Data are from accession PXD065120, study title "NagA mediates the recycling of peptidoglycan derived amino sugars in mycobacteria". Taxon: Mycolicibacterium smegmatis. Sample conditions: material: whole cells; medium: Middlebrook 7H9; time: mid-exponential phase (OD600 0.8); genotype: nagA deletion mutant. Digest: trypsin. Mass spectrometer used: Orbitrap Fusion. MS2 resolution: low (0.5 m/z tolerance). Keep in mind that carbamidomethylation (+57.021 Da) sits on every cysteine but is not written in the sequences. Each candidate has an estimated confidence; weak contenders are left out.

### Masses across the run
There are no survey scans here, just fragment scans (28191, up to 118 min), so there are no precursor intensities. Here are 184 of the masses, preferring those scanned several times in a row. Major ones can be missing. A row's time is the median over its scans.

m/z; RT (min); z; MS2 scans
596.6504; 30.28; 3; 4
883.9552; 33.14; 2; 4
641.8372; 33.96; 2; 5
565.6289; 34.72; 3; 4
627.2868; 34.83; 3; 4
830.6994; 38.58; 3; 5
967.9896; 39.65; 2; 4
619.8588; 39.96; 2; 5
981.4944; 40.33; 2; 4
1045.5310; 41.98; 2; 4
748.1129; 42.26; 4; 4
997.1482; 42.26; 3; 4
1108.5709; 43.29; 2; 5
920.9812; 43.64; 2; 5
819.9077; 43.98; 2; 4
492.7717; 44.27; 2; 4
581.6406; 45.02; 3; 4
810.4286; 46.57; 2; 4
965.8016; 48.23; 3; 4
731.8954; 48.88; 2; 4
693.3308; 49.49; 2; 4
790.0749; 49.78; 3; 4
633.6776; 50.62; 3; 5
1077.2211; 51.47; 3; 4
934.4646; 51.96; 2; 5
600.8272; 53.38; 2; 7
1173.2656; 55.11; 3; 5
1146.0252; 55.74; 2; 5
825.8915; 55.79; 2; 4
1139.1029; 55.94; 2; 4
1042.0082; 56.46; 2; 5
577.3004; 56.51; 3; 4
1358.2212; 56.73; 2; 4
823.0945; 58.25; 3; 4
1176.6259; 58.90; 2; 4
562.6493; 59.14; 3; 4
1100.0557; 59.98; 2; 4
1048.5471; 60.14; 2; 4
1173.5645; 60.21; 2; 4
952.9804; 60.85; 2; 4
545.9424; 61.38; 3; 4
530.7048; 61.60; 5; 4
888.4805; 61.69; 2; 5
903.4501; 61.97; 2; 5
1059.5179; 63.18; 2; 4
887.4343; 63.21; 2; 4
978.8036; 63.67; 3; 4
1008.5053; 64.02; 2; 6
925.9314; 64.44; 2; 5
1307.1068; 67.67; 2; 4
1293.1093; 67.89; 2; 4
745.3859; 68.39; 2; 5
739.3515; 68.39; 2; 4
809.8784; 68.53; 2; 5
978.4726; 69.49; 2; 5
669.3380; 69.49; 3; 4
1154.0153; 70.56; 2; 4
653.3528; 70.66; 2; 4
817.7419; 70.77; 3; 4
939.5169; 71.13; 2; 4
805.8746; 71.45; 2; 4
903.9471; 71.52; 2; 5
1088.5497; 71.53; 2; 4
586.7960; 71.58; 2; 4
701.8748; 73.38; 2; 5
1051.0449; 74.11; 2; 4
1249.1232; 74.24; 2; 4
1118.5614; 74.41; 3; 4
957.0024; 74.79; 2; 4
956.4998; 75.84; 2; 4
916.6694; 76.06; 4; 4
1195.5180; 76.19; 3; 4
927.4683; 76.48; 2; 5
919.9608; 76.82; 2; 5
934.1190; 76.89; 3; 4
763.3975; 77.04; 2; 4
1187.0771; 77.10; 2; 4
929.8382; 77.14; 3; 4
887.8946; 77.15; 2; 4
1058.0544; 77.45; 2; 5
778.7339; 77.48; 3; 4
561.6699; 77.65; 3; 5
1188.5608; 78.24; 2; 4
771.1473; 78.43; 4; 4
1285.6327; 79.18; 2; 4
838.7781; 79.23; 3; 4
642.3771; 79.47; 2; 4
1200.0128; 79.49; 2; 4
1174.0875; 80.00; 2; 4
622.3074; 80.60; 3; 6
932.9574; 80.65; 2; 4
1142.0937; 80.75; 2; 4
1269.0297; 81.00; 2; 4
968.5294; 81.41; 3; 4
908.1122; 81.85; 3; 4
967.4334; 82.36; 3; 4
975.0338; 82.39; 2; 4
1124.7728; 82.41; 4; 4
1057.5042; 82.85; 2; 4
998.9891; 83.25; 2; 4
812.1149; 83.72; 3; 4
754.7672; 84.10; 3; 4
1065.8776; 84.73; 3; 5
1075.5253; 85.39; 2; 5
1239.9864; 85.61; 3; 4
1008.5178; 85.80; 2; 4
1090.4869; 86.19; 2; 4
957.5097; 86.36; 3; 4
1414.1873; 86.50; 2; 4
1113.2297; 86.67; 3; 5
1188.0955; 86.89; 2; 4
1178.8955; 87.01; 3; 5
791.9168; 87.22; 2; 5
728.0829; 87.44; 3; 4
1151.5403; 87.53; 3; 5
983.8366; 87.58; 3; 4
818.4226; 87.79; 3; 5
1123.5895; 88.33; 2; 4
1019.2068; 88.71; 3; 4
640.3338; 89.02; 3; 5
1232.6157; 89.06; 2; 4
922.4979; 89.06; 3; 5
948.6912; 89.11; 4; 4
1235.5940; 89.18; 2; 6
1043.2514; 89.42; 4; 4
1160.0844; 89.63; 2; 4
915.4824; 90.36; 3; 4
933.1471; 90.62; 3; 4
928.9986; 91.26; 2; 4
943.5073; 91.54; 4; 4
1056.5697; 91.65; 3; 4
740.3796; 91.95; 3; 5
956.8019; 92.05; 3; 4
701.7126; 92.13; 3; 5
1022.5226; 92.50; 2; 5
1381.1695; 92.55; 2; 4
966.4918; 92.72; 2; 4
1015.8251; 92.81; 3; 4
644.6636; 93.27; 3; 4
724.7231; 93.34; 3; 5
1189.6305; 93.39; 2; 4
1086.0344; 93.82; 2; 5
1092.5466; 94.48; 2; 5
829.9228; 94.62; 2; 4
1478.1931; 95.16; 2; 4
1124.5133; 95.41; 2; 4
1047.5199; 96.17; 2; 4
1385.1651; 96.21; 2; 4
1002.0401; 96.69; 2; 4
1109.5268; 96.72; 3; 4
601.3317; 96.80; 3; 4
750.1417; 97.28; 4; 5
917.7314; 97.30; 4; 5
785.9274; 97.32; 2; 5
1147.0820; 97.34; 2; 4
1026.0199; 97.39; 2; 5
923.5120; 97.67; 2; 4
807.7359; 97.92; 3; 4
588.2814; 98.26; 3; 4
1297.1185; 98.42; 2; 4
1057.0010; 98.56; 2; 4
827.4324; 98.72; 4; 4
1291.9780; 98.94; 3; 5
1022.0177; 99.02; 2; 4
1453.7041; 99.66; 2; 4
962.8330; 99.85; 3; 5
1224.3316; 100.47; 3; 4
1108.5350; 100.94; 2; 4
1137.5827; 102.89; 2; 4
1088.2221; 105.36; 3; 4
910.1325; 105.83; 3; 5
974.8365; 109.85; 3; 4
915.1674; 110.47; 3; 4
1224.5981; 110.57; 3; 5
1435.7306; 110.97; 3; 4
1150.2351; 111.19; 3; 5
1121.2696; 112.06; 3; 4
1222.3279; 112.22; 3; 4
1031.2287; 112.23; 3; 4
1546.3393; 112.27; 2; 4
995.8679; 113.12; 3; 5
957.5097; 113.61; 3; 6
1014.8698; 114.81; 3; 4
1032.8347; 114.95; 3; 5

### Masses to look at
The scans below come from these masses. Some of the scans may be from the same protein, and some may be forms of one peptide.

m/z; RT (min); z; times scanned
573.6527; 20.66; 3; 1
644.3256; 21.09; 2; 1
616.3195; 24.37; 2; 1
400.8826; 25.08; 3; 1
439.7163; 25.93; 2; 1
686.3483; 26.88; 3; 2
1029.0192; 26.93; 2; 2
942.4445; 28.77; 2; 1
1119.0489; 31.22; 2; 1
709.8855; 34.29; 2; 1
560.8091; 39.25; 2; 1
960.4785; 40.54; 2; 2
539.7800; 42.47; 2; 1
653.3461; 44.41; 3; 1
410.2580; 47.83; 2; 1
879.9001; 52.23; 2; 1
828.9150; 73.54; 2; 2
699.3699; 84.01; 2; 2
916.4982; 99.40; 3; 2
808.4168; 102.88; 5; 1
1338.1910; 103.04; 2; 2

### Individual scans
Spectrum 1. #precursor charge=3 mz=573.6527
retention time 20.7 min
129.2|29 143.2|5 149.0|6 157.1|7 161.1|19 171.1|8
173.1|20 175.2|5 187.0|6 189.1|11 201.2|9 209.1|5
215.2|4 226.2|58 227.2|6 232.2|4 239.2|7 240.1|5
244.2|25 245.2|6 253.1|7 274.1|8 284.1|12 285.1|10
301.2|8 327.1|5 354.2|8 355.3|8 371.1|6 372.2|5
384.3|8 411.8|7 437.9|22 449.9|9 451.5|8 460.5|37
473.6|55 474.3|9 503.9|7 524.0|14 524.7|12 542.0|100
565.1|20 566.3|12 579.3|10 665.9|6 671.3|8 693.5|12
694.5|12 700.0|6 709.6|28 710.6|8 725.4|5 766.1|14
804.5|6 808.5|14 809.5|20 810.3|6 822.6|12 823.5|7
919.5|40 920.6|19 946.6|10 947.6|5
Top hit: TSLSGEPKPPPQKQPK 99%
Source protein: MaoC-like dehydratase (MSMEI_0364, I7F5F7)
Identified fragments: 129.2 (y1-18) | 161.1 (a2) | 171.1 (b2-18) | 189.1 (b2) | 226.2 (y2-18) | 244.2 (y2) | 274.1 (a3) | 284.1 (b3-18) | 411.8 (y7^2) | 460.5 (y8^2) | 473.6 (y13^3) | 524.7 (y9^2) | 709.6 (y13^2) | 725.4 (y6) | 766.1 (y14^2) | 804.5 (y7-18) | 809.5 (y15^2) | 822.6 (y7) | 823.5 (y7 isotope) | 919.5 (y8) | 920.6 (y8 isotope)

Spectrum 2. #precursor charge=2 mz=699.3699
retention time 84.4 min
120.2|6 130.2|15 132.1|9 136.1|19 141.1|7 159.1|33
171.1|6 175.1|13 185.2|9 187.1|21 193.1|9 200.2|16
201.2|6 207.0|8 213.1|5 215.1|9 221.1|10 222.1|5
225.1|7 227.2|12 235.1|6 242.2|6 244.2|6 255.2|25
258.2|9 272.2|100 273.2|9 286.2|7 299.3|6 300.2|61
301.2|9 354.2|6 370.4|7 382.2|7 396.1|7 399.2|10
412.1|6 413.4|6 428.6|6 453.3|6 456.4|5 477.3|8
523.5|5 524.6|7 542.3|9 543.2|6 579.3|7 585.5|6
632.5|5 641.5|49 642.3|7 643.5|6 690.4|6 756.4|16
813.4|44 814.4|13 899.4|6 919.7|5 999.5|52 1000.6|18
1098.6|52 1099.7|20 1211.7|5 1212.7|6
Top hit: WIVWGDGQIRPA 99%
Source protein: Gamma-glutamyl phosphate reductase (proA, A0R115)
Identified fragments: 187.1 (y2) | 272.2 (a2) | 300.2 (b2) | 399.2 (b3) | 456.4 (y4) | 641.5 (y6) | 642.3 (b5) | 690.4 (precursor-18^2) | 756.4 (y7) | 813.4 (y8) | 814.4 (b7) | 999.5 (y9) | 1000.6 (y9 isotope) | 1098.6 (y10) | 1099.7 (y10 isotope)

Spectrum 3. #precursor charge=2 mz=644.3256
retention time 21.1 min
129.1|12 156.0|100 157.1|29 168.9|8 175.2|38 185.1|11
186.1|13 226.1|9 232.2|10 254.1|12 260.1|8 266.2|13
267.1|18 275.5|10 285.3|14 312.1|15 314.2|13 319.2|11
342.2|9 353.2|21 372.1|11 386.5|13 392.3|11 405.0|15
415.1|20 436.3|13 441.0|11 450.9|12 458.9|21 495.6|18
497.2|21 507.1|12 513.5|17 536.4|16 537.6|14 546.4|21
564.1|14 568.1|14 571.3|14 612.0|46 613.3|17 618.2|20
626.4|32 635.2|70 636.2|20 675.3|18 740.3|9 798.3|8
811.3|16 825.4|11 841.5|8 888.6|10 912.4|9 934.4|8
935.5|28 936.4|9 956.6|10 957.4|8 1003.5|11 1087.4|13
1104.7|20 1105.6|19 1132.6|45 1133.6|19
Top hit: RPVPPAGPGSSEH 99%
Source protein: LpqE protein (MSMEI_5918, I7GFE1)
Identified fragments: 129.1 (a1) | 156.0 (y1) | 226.1 (a2) | 254.1 (b2) | 267.1 (y2-18) | 285.3 (y2) | 353.2 (b3) | 372.1 (y3) | 613.3 (y6) | 618.2 (b6) | 635.2 (precursor-18^2) | 675.3 (b7) | 935.5 (y10) | 936.4 (y10 isotope) | 1003.5 (b11) | 1132.6 (b12) | 1133.6 (b12 isotope)

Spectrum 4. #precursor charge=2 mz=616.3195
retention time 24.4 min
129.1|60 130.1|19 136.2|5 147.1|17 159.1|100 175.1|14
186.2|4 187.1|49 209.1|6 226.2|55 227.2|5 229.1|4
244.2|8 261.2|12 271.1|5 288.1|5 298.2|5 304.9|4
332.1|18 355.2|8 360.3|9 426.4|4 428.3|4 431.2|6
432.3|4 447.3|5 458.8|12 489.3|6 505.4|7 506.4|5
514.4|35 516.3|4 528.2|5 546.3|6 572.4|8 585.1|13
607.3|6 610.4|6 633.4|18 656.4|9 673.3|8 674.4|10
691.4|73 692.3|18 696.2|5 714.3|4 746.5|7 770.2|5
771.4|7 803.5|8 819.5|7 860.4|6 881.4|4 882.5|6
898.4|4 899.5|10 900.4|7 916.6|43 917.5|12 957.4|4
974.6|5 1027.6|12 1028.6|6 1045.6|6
Top hit: SVEPKPFDANK 99%
Source protein: 3-oxosteroid 1-dehydrogenase (ksdD, A0R4S9)
Identified fragments: 129.1 (y1-18) | 147.1 (y1) | 159.1 (a2) | 187.1 (b2) | 244.2 (y2-17) | 261.2 (y2) | 298.2 (b3-18) | 332.1 (y3) | 447.3 (y4) | 458.8 (y8^2) | 514.4 (y9-18^2) | 607.3 (precursor-18^2) | 673.3 (y6-18) | 674.4 (y6-17) | 691.4 (y6) | 692.3 (y6 isotope) | 819.5 (y7) | 882.5 (b8-18) | 898.4 (y8-18) | 899.5 (y8-17) | 900.4 (b8) | 916.6 (y8) | 917.5 (y8 isotope) | 1027.6 (y9-18) | 1028.6 (y9-18 isotope) | 1045.6 (y9)

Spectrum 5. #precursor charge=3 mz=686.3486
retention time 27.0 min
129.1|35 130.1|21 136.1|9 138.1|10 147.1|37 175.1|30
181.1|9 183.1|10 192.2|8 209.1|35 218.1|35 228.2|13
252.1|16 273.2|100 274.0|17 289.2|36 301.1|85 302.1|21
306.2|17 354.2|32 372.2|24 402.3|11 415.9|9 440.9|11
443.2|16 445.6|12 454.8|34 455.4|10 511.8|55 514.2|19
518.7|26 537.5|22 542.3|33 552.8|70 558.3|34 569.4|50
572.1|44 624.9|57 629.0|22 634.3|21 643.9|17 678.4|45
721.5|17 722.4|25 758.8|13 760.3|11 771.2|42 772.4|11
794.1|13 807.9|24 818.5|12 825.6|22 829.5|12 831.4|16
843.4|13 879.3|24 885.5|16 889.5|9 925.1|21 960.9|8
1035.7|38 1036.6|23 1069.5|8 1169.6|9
Top hit: HYAAVGGDHNPIHTNAIAAK 99%
Source protein: MaoC-like dehydratase (MSMEI_0364, I7F5F7)
Identified fragments: 129.1 (y1-18) | 136.1 (Imm-Y) | 147.1 (y1) | 218.1 (y2) | 273.2 (a2) | 289.2 (y3) | 301.1 (b2) | 354.2 (b3-18) | 372.2 (b3) | 402.3 (y4) | 443.2 (b4) | 454.8 (b9^2) | 511.8 (b10^2) | 518.7 (y10^2) | 542.3 (b5) | 552.8 (b16^3) | 643.9 (y12^2) | 758.8 (y15^2) | 807.9 (y16^2) | 825.6 (y8) | 843.4 (y17^2) | 879.3 (y18^2) | 960.9 (y19^2) | 1035.7 (y10) | 1036.6 (y10 isotope)

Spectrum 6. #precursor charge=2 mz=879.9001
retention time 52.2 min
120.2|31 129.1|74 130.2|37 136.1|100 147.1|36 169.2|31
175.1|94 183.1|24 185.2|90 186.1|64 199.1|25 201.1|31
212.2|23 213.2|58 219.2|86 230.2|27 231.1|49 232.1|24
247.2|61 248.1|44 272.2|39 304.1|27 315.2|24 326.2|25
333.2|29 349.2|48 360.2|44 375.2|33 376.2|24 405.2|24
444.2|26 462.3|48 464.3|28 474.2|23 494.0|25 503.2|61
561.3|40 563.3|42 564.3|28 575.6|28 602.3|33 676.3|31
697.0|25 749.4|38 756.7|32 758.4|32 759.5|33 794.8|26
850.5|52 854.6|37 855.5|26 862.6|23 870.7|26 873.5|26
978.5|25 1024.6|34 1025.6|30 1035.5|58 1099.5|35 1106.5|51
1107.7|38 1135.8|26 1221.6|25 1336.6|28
Top hit: TGYTDDAGQTFVGAAER 99%
Source protein: D-alanyl-D-alanine carboxypeptidase Dacb2 (dacB1, I7G651)
Identified fragments: 120.2 (Imm-F) | 136.1 (Imm-Y) | 175.1 (y1) | 304.1 (y2 or b3-18) | 375.2 (y3) | 405.2 (b4-18) | 503.2 (y5) | 602.3 (y6) | 749.4 (y7) | 850.5 (y8) | 870.7 (precursor-18^2) | 978.5 (y9) | 1035.5 (y10) | 1106.5 (y11) | 1107.7 (y11 isotope) | 1221.6 (y12) | 1336.6 (y13)

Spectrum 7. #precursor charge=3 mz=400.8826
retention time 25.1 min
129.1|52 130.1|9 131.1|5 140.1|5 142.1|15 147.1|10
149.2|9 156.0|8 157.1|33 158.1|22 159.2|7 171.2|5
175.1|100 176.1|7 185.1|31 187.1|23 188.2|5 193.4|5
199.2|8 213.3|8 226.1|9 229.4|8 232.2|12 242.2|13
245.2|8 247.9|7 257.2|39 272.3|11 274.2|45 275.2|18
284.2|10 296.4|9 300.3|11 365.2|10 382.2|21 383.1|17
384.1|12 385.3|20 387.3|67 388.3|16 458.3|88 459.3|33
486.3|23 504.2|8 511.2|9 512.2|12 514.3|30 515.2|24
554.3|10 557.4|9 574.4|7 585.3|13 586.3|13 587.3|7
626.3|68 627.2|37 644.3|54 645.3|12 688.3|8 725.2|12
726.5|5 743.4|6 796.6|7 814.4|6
Top hit: ENREDVAIVR 99%
Source protein: Multifunctional 2-oxoglutarate metabolism enzyme (kgd, A0R2B1)
Identified fragments: 157.1 (y1-18) | 175.1 (y1) | 226.1 (b2-18) | 257.2 (y2-17) | 274.2 (y2) | 382.2 (b3-18) | 387.3 (y3) | 388.3 (y3 isotope) | 458.3 (y4) | 459.3 (y4 isotope) | 511.2 (b4-18) | 512.2 (b4-17) | 514.3 (b9^2) | 557.4 (y5) | 626.3 (b5-18) | 644.3 (b5) | 645.3 (b5 isotope) | 743.4 (b6) | 814.4 (b7)

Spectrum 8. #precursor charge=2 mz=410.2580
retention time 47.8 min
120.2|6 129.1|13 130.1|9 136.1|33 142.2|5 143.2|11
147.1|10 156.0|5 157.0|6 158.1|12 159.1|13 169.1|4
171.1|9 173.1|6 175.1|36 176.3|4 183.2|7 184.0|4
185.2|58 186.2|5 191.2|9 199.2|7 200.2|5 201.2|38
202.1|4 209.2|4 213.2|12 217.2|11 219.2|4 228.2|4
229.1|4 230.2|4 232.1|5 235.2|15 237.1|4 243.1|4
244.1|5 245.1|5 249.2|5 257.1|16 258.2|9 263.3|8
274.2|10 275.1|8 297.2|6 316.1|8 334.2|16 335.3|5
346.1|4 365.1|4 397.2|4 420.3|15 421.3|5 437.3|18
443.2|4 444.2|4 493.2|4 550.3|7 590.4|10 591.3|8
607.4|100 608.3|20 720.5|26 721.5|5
Top hit: VLGIYVR 99%
Source protein: 3-oxosteroid 1-dehydrogenase (ksdD, A0R4S9)
Identified fragments: 136.1 (Imm-Y) | 158.1 (y1-17) | 175.1 (y1) | 185.2 (a2) | 213.2 (b2) | 257.1 (y2-17) | 274.2 (y2) | 420.3 (y3-17) | 421.3 (y3-17 isotope) | 437.3 (y3) | 550.3 (y4) | 590.4 (y5-17) | 607.4 (y5) | 608.3 (y5 isotope) | 720.5 (y6) | 721.5 (y6 isotope)

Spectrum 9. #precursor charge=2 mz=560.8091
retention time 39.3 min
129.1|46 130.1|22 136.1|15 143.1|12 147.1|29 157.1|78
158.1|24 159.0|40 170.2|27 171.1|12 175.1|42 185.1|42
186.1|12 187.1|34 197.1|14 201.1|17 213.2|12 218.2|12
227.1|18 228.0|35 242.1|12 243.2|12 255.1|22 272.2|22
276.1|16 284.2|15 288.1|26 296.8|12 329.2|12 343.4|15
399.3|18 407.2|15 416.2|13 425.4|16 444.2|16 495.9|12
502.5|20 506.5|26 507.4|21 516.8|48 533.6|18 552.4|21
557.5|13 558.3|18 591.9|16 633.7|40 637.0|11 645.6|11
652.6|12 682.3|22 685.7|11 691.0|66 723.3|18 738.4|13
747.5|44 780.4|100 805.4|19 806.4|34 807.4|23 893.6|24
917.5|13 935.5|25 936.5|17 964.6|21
Top hit: GVAIGAQVSYR 99%
Source protein: 5-oxoprolinase subunit A (pxpA, I7G9S5)
Identified fragments: 129.1 (a2) | 136.1 (Imm-Y) | 157.1 (b2) | 175.1 (y1) | 228.0 (b3) | 407.2 (y3-18) | 425.4 (y3) | 723.3 (y6) | 780.4 (y7) | 893.6 (y8) | 964.6 (y9)

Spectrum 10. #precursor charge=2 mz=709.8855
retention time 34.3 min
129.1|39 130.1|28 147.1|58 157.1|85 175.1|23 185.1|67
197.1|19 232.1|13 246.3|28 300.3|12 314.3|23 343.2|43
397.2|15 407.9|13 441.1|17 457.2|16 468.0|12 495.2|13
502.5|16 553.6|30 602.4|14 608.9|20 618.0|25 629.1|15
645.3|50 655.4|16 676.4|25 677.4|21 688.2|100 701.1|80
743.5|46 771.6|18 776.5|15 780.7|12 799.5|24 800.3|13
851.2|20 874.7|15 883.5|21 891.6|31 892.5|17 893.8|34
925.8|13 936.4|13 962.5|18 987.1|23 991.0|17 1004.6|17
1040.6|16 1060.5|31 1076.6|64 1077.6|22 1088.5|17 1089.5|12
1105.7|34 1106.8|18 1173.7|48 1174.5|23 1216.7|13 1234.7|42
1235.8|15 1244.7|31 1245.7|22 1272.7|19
Top hit: LAETLDRYPNVK 99%
Source protein: Multifunctional 2-oxoglutarate metabolism enzyme (kgd, A0R2B1)
Identified fragments: 129.1 (y1-18) | 147.1 (y1) | 157.1 (a2) | 185.1 (b2) | 246.3 (y2) | 314.3 (b3) | 397.2 (b4-18) | 553.6 (y9^2) | 602.4 (y5-18) | 618.0 (y10^2) | 701.1 (precursor-18^2) | 776.5 (y6) | 799.5 (b7) | 800.3 (b7 isotope) | 891.6 (y7) | 892.5 (y7 isotope) | 962.5 (b8) | 1004.6 (y8) | 1105.7 (y9) | 1106.8 (y9 isotope) | 1173.7 (b10) | 1174.5 (b10 isotope) | 1216.7 (y10-18) | 1234.7 (y10) | 1235.8 (y10 isotope) | 1272.7 (b11)

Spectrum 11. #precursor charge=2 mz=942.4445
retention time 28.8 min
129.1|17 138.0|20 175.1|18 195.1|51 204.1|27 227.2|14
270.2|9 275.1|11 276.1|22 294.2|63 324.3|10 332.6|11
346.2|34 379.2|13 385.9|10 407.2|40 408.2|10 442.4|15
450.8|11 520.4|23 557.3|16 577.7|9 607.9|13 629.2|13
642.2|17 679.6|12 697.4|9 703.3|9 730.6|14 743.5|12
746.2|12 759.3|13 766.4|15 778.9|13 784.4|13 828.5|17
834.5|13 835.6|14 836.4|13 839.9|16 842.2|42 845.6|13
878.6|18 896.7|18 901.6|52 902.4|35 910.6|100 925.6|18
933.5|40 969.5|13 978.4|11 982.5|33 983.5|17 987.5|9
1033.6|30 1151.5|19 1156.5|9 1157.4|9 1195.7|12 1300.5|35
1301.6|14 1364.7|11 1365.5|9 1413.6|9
Top hit: HGVILGSGGFEHNEQM[+15.9949]R 99%
Source protein: 3-oxosteroid 1-dehydrogenase (ksdD, A0R4S9)
Identified fragments: 175.1 (y1) | 195.1 (b2) | 276.1 (b3-18) | 294.2 (b3) | 379.2 (a4) | 407.2 (b4) | 408.2 (b4 isotope) | 520.4 (b5) | 703.3 (b8-18) | 845.6 (y15^2) | 925.6 (b10) | 933.5 (precursor-18^2) | 1364.7 (y12) | 1365.5 (y12 isotope)

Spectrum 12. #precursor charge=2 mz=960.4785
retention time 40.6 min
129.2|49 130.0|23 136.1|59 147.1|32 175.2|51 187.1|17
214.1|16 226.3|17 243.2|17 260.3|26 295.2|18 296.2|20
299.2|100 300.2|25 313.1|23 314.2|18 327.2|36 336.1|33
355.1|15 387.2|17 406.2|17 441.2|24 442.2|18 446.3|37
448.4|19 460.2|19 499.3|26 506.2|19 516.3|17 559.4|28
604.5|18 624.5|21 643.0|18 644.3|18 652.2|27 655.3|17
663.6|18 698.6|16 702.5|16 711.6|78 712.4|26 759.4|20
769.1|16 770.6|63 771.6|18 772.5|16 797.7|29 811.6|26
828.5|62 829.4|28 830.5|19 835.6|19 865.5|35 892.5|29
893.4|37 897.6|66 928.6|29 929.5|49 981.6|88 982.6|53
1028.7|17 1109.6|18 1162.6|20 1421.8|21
Top hit: YYGDPTNKPNPNLGEIK 99%
Source protein: 3-oxosteroid 1-dehydrogenase (ksdD, A0R4S9)
Identified fragments: 129.2 (y1-18) | 147.1 (y1) | 243.2 (y2-17) | 260.3 (y2) | 299.2 (a2) | 327.2 (b2) | 446.3 (y4) | 499.3 (b4) | 559.4 (y5) | 624.5 (b11^2) | 711.6 (y13^2) | 769.1 (y14^2) | 770.6 (y7) | 771.6 (y7 isotope) | 797.7 (y15^2) | 981.6 (y9) | 982.6 (y9 isotope) | 1109.6 (y10) | 1421.8 (y13)

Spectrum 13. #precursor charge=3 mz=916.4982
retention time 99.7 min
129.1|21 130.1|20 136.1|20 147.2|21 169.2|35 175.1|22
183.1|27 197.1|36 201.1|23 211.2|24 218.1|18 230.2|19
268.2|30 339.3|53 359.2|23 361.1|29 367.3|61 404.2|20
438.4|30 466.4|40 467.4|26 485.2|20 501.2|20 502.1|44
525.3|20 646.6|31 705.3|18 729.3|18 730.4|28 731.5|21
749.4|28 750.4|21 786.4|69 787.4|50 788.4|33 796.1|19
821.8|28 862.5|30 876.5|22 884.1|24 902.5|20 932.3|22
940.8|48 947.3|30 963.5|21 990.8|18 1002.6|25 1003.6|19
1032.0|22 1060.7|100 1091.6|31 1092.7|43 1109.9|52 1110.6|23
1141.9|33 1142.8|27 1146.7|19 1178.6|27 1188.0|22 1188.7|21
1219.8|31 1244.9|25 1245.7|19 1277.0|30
Top hit: VPLGVVGM[+15.9949]VYEGRPNVTVDAFGLTLK 99%
Source protein: Gamma-glutamyl phosphate reductase (proA, A0R115)
Identified fragments: 129.1 (y1-18) | 136.1 (Imm-Y) | 147.2 (y1) | 169.2 (a2) | 197.1 (b2) | 361.1 (y3) | 367.3 (b4) | 438.4 (a5) | 466.4 (b5) | 749.4 (y7) | 940.8 (y17^2) | 963.5 (y9) | 1141.9 (y21^2) | 1146.7 (y11-17) | 1219.8 (y23^2) | 1244.9 (b24^2)

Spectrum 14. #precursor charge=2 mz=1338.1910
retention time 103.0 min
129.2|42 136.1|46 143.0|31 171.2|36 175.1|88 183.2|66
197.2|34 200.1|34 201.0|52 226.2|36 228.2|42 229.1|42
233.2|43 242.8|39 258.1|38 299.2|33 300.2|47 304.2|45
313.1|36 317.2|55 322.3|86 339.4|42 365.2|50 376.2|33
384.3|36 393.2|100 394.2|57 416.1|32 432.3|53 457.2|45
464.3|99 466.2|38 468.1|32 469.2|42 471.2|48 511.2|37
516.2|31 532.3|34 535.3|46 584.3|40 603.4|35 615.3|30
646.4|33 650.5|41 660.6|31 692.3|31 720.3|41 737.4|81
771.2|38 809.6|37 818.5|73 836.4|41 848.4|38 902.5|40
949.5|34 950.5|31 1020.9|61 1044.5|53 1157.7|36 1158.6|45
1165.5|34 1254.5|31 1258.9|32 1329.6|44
Top hit: ALHAAADSVLANVDAVLAANAADVDAAR 99%
Source protein: Gamma-glutamyl phosphate reductase (proA, A0R115)
Identified fragments: 175.1 (y1) | 228.2 (y2-18) | 299.2 (y3-18) | 304.2 (b3-18) | 317.2 (y3) | 322.3 (b3) | 393.2 (b4) | 432.3 (y4) | 464.3 (b5) | 535.3 (b6) | 646.4 (y6) | 650.5 (b7) | 737.4 (b8) | 818.5 (b9-18) | 836.4 (b9) | 902.5 (y9) | 949.5 (b10) | 1044.5 (y11) | 1157.7 (y12)

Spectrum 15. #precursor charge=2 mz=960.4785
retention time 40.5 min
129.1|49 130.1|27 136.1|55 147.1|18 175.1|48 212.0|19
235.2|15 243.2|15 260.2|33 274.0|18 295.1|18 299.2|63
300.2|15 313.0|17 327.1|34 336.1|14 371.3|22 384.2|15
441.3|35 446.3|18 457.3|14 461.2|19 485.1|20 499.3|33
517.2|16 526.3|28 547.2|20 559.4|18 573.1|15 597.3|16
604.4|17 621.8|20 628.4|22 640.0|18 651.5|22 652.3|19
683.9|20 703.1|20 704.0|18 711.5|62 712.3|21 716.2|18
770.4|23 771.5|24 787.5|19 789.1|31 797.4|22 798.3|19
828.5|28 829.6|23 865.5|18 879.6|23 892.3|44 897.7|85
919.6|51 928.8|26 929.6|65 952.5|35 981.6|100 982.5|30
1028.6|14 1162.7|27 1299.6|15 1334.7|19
The same precursor as scan 12 and at about the same time. Shared peaks include that scan's y1, y2, y4, y5, y7, y9, y13^2 and y15^2.
Top hit: YYGDPTNKPNPNLGEIK 99%
Source protein: 3-oxosteroid 1-dehydrogenase (ksdD, A0R4S9)
Identified fragments: 129.1 (y1-18) | 147.1 (y1) | 243.2 (y2-17) | 260.2 (y2) | 299.2 (a2) | 327.1 (b2) | 384.2 (b3) | 446.3 (y4) | 499.3 (b4) | 559.4 (y5) | 711.5 (y13^2) | 770.4 (y7) | 797.4 (y15^2) | 952.5 (precursor-17^2) | 981.6 (y9) | 982.5 (y9 isotope)

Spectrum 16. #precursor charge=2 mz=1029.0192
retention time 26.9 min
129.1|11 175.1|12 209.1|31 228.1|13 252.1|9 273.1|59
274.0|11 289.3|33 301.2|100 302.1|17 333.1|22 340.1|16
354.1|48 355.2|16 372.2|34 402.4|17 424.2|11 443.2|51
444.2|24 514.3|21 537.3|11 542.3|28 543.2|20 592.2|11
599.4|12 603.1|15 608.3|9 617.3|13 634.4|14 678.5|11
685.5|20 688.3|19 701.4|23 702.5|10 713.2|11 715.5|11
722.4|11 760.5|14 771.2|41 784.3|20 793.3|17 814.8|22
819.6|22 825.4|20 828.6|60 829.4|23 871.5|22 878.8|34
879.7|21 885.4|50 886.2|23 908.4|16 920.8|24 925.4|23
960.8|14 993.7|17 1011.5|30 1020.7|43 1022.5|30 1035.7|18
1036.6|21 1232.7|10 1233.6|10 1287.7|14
Same neutral mass as scan 5, at another charge and at about the same time. Shared peaks include scan 5's b2, b3, b4, b5, y3, y4, y8 and y10.
Top hit: HYAAVGGDHNPIHTNAIAAK 99%
Source protein: MaoC-like dehydratase (MSMEI_0364, I7F5F7)
Identified fragments: 129.1 (y1-18) | 273.1 (a2) | 289.3 (y3) | 301.2 (b2) | 354.1 (b3-18) | 355.2 (b3-18 isotope) | 372.2 (b3) | 402.4 (y4) | 443.2 (b4) | 514.3 (a5) | 542.3 (b5) | 599.4 (b6) | 685.5 (b13^2) | 688.3 (y7) | 701.4 (y13^2) | 771.2 (b8) | 825.4 (y8) | 828.6 (b16^2) | 878.8 (y18^2) | 908.4 (b9) | 1022.5 (b10) | 1035.7 (y10) | 1232.7 (b12) | 1233.6 (b12 isotope)

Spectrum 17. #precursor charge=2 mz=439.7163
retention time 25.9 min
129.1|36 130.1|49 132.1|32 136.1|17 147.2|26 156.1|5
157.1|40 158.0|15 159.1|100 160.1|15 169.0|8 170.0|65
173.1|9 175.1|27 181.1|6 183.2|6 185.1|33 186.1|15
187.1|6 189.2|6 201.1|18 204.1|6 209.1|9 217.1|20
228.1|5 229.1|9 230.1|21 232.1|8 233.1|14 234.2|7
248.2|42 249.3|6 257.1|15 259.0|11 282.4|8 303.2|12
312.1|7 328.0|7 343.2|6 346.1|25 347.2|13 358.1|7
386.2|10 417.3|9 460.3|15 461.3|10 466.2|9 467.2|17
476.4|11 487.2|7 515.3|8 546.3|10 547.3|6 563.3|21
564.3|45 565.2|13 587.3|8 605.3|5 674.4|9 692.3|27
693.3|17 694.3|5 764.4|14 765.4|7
Top hit: WSEEVTK 99%
Source protein: Polyphosphate glucokinase (MSMEG_2760, A0QW03)
Identified fragments: 129.1 (y1-18) | 147.2 (y1) | 248.2 (y2) | 303.2 (y5^2) | 476.4 (y4) | 587.3 (y5-18) | 605.3 (y5) | 674.4 (y6-18) | 692.3 (y6)

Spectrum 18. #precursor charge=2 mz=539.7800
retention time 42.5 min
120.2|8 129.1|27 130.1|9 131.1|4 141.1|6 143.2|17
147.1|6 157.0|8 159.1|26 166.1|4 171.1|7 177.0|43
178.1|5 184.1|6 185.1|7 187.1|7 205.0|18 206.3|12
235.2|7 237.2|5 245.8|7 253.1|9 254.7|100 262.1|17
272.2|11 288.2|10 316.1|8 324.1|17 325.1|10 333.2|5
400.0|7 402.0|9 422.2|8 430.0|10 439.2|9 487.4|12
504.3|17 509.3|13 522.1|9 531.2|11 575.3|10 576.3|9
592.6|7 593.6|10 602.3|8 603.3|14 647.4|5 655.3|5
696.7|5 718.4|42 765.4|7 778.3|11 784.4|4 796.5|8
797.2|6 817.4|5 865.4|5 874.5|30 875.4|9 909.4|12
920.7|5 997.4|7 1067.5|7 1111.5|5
Top hit: GFGVDVGGSGVK 99%
Source protein: Polyphosphate glucokinase (MSMEG_2760, A0QW03)
Identified fragments: 129.1 (y1-18) | 147.1 (y1) | 177.0 (a2) | 187.1 (b2-18) | 205.0 (b2) | 262.1 (b3) | 333.2 (a4) | 504.3 (y6) | 575.3 (b6) | 603.3 (y7) | 718.4 (y8) | 817.4 (y9) | 874.5 (y10) | 875.4 (y10 isotope)

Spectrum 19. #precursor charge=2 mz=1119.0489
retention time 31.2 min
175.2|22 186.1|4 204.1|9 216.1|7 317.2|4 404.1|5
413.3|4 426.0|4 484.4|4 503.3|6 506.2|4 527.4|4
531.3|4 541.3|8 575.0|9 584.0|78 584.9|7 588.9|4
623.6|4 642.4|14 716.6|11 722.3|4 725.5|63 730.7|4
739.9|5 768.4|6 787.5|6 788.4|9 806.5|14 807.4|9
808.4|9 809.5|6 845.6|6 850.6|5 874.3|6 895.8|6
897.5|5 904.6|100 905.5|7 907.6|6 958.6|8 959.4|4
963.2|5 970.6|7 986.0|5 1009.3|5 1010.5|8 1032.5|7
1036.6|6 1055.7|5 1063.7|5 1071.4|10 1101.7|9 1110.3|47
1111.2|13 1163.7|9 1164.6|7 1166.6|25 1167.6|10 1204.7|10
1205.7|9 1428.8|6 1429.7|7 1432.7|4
Top hit: SGAVDTQEPADLREQVHSAAR 99%
Source protein: Gamma-glutamyl phosphate reductase (proA, A0R115)
Identified fragments: 175.2 (y1) | 216.1 (b3) | 317.2 (y3) | 404.1 (y4) | 503.3 (a6) | 531.3 (b6) | 541.3 (y5) | 575.0 (y10-18^2) | 584.0 (y10^2) | 642.4 (b7-17) | 716.6 (y13-18^2) | 725.5 (y13^2) | 768.4 (y7) | 788.4 (b8) | 897.5 (y8) | 904.6 (y16^2) | 1036.6 (y9-17) | 1071.4 (b11) | 1110.3 (precursor-18^2) | 1166.6 (y10) | 1432.7 (y13-17)

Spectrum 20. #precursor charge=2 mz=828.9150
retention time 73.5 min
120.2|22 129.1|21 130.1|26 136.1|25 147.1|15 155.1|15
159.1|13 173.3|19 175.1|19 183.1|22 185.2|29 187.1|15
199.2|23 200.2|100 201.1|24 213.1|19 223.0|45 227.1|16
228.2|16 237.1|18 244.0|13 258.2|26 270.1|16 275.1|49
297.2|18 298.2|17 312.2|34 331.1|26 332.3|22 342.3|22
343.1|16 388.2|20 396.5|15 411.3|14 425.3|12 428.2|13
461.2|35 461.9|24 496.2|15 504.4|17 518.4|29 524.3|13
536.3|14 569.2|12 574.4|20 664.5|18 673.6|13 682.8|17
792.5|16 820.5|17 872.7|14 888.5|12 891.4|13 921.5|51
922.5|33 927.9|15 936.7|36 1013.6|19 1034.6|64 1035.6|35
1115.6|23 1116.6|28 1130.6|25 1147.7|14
Top hit: VHAVEQQEILDTAFG 99%
Source protein: Multifunctional 2-oxoglutarate metabolism enzyme (kgd, A0R2B1)
Identified fragments: 120.2 (Imm-F) | 223.0 (y2) | 237.1 (b2) | 461.2 (b8^2) | 518.4 (b5-18) | 536.3 (b5) | 664.5 (b6) | 792.5 (b7) | 921.5 (b8) | 922.5 (b8 isotope) | 1034.6 (b9) | 1035.6 (b9 isotope) | 1130.6 (b10-17) | 1147.7 (b10)

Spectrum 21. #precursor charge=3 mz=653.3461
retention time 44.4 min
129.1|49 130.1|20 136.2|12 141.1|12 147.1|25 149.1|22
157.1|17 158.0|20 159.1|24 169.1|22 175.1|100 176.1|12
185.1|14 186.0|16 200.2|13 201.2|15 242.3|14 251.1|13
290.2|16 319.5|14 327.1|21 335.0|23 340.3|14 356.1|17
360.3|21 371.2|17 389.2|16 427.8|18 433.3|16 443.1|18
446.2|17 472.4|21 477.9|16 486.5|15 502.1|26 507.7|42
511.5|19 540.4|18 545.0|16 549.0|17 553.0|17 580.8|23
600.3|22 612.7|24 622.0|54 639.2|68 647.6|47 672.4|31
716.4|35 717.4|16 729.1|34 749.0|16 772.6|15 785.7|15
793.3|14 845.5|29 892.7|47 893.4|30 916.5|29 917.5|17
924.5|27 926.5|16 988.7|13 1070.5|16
Top hit: TRRPSVCNAAETLLVDR 99%
Source protein: Gamma-glutamyl phosphate reductase (proA, A0R115)
Identified fragments: 157.1 (y1-18) | 158.0 (y1-17) | 175.1 (y1) | 290.2 (y2) | 371.2 (y3-18) | 389.2 (y3) | 486.5 (b8^2 or b13^3) | 502.1 (y4) | 622.0 (b11^2) | 647.6 (precursor-18^3) | 672.4 (b12^2) | 716.4 (y6) | 717.4 (y6 isotope) | 729.1 (b13^2) | 845.5 (y7) | 892.7 (b16^2) | 916.5 (y8) | 917.5 (y8 isotope)

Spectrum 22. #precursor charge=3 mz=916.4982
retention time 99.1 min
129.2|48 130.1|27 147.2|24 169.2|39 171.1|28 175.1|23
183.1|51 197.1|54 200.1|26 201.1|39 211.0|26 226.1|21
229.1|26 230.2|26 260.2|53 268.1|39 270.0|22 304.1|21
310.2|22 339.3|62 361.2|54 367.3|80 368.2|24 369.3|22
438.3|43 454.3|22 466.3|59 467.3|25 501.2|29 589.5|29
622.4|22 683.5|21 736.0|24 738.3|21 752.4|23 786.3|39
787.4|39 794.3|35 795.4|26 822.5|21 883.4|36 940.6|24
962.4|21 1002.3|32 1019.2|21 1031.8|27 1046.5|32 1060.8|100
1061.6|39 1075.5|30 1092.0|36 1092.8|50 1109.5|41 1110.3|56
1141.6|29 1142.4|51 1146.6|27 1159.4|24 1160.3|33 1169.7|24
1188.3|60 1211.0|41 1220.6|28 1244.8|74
Same precursor as scan 13. Shared peaks include scan 13's b2, b4, b5, b24^2, y1, y3, y17^2 and y21^2.
Top hit: VPLGVVGM[+15.9949]VYEGRPNVTVDAFGLTLK 99%
Source protein: Gamma-glutamyl phosphate reductase (proA, A0R115)
Identified fragments: 129.2 (y1-18) | 147.2 (y1) | 169.2 (a2) | 197.1 (b2) | 260.2 (y2) | 310.2 (b3) | 361.2 (y3) | 367.3 (b4) | 368.2 (b4 isotope) | 466.3 (b5) | 467.3 (b5 isotope) | 622.4 (b7) | 736.0 (b14^2) | 794.3 (y15^2) | 883.4 (y25^3) | 940.6 (y17^2) | 1092.0 (y20^2) | 1109.5 (b21^2) | 1141.6 (y21^2) | 1146.6 (y11-17) | 1244.8 (b24^2)

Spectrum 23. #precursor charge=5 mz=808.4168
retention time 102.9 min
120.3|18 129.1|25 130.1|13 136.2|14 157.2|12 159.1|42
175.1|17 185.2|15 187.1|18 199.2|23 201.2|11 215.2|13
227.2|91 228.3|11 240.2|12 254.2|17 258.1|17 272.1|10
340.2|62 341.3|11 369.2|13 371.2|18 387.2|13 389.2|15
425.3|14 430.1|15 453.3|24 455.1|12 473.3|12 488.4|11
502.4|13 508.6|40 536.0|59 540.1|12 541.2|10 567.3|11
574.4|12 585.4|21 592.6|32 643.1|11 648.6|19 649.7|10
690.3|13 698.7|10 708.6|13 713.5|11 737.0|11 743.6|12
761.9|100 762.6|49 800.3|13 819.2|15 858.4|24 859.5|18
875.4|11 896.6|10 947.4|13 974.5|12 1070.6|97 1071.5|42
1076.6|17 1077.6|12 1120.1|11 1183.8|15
Top hit: EKFWVQEEPANQGAWPSFGLTLPEILPDHFTGLKR 90%
Source protein: Multifunctional 2-oxoglutarate metabolism enzyme (kgd, A0R2B1)
Identified fragments: 159.1 (Imm-W) | 175.1 (y1) | 240.2 (b2-18) | 258.1 (b2) | 387.2 (b3-18) | 473.3 (y4) | 536.0 (y9^2) | 574.4 (y5) | 592.6 (y10^2) | 690.3 (b5) | 713.5 (y12^2) | 761.9 (y13^2) | 858.4 (y7) | 947.4 (b7) | 1070.6 (y9) | 1071.5 (y9 isotope) | 1076.6 (b8) | 1077.6 (b8 isotope) | 1183.8 (y10)

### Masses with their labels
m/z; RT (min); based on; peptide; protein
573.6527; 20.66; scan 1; TSLSGEPKPPPQKQPK; MaoC-like dehydratase (I7F5F7)
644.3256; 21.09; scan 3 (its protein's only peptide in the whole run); RPVPPAGPGSSEH; LpqE protein (I7GFE1) (rests on one peptide)
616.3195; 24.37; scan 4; SVEPKPFDANK; ksdD
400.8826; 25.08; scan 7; ENREDVAIVR; kgd
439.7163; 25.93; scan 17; WSEEVTK; Polyphosphate glucokinase (A0QW03)
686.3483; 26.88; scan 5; HYAAVGGDHNPIHTNAIAAK; MaoC-like dehydratase (I7F5F7)
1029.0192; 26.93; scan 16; HYAAVGGDHNPIHTNAIAAK; MaoC-like dehydratase (I7F5F7)
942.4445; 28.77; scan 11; HGVILGSGGFEHNEQM[+15.9949]R; ksdD
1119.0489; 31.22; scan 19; SGAVDTQEPADLREQVHSAAR; proA
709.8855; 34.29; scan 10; LAETLDRYPNVK; kgd
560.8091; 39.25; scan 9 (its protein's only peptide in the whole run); GVAIGAQVSYR; pxpA (rests on one peptide)
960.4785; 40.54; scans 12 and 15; YYGDPTNKPNPNLGEIK; ksdD
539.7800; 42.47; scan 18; GFGVDVGGSGVK; Polyphosphate glucokinase (A0QW03)
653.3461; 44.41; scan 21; TRRPSVCNAAETLLVDR; proA
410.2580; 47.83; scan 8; VLGIYVR; ksdD
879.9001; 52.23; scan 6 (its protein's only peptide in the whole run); TGYTDDAGQTFVGAAER; dacB1 (rests on one peptide)
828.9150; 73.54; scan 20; VHAVEQQEILDTAFG; kgd
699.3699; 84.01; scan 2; WIVWGDGQIRPA; proA
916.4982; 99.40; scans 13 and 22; VPLGVVGM[+15.9949]VYEGRPNVTVDAFGLTLK; proA
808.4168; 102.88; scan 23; EKFWVQEEPANQGAWPSFGLTLPEILPDHFTGLKR; kgd
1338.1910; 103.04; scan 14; ALHAAADSVLANVDAVLAANAADVDAAR; proA

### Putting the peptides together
- Scans 1, 5 and 16: 2 peptides of MaoC-like dehydratase (MSMEI_0364, I7F5F7). These scans cover residues 156-171 and 188-207 of its 285 residues.
- Scans 2, 13, 14, 19, 21 and 22: 5 peptides of Gamma-glutamyl phosphate reductase (proA, A0R115). These scans cover residues 9-29, 49-76, 132-157, 269-285 and 413-424 of its 424 residues.
- Scans 4, 8, 11, 12 and 15: 4 peptides of 3-oxosteroid 1-dehydrogenase (ksdD, A0R4S9). These scans cover residues 135-145, 242-248, 265-281 and 468-484 of its 569 residues.
- Scans 7, 10, 20 and 23: 4 peptides of Multifunctional 2-oxoglutarate metabolism enzyme (kgd, A0R2B1). These scans cover residues 1130-1139, 1151-1197 and 1213-1227 of its 1227 residues.
- Scans 17 and 18: 2 peptides of Polyphosphate glucokinase (MSMEG_2760, A0QW03). These scans cover residues 21-32 and 199-205 of its 272 residues.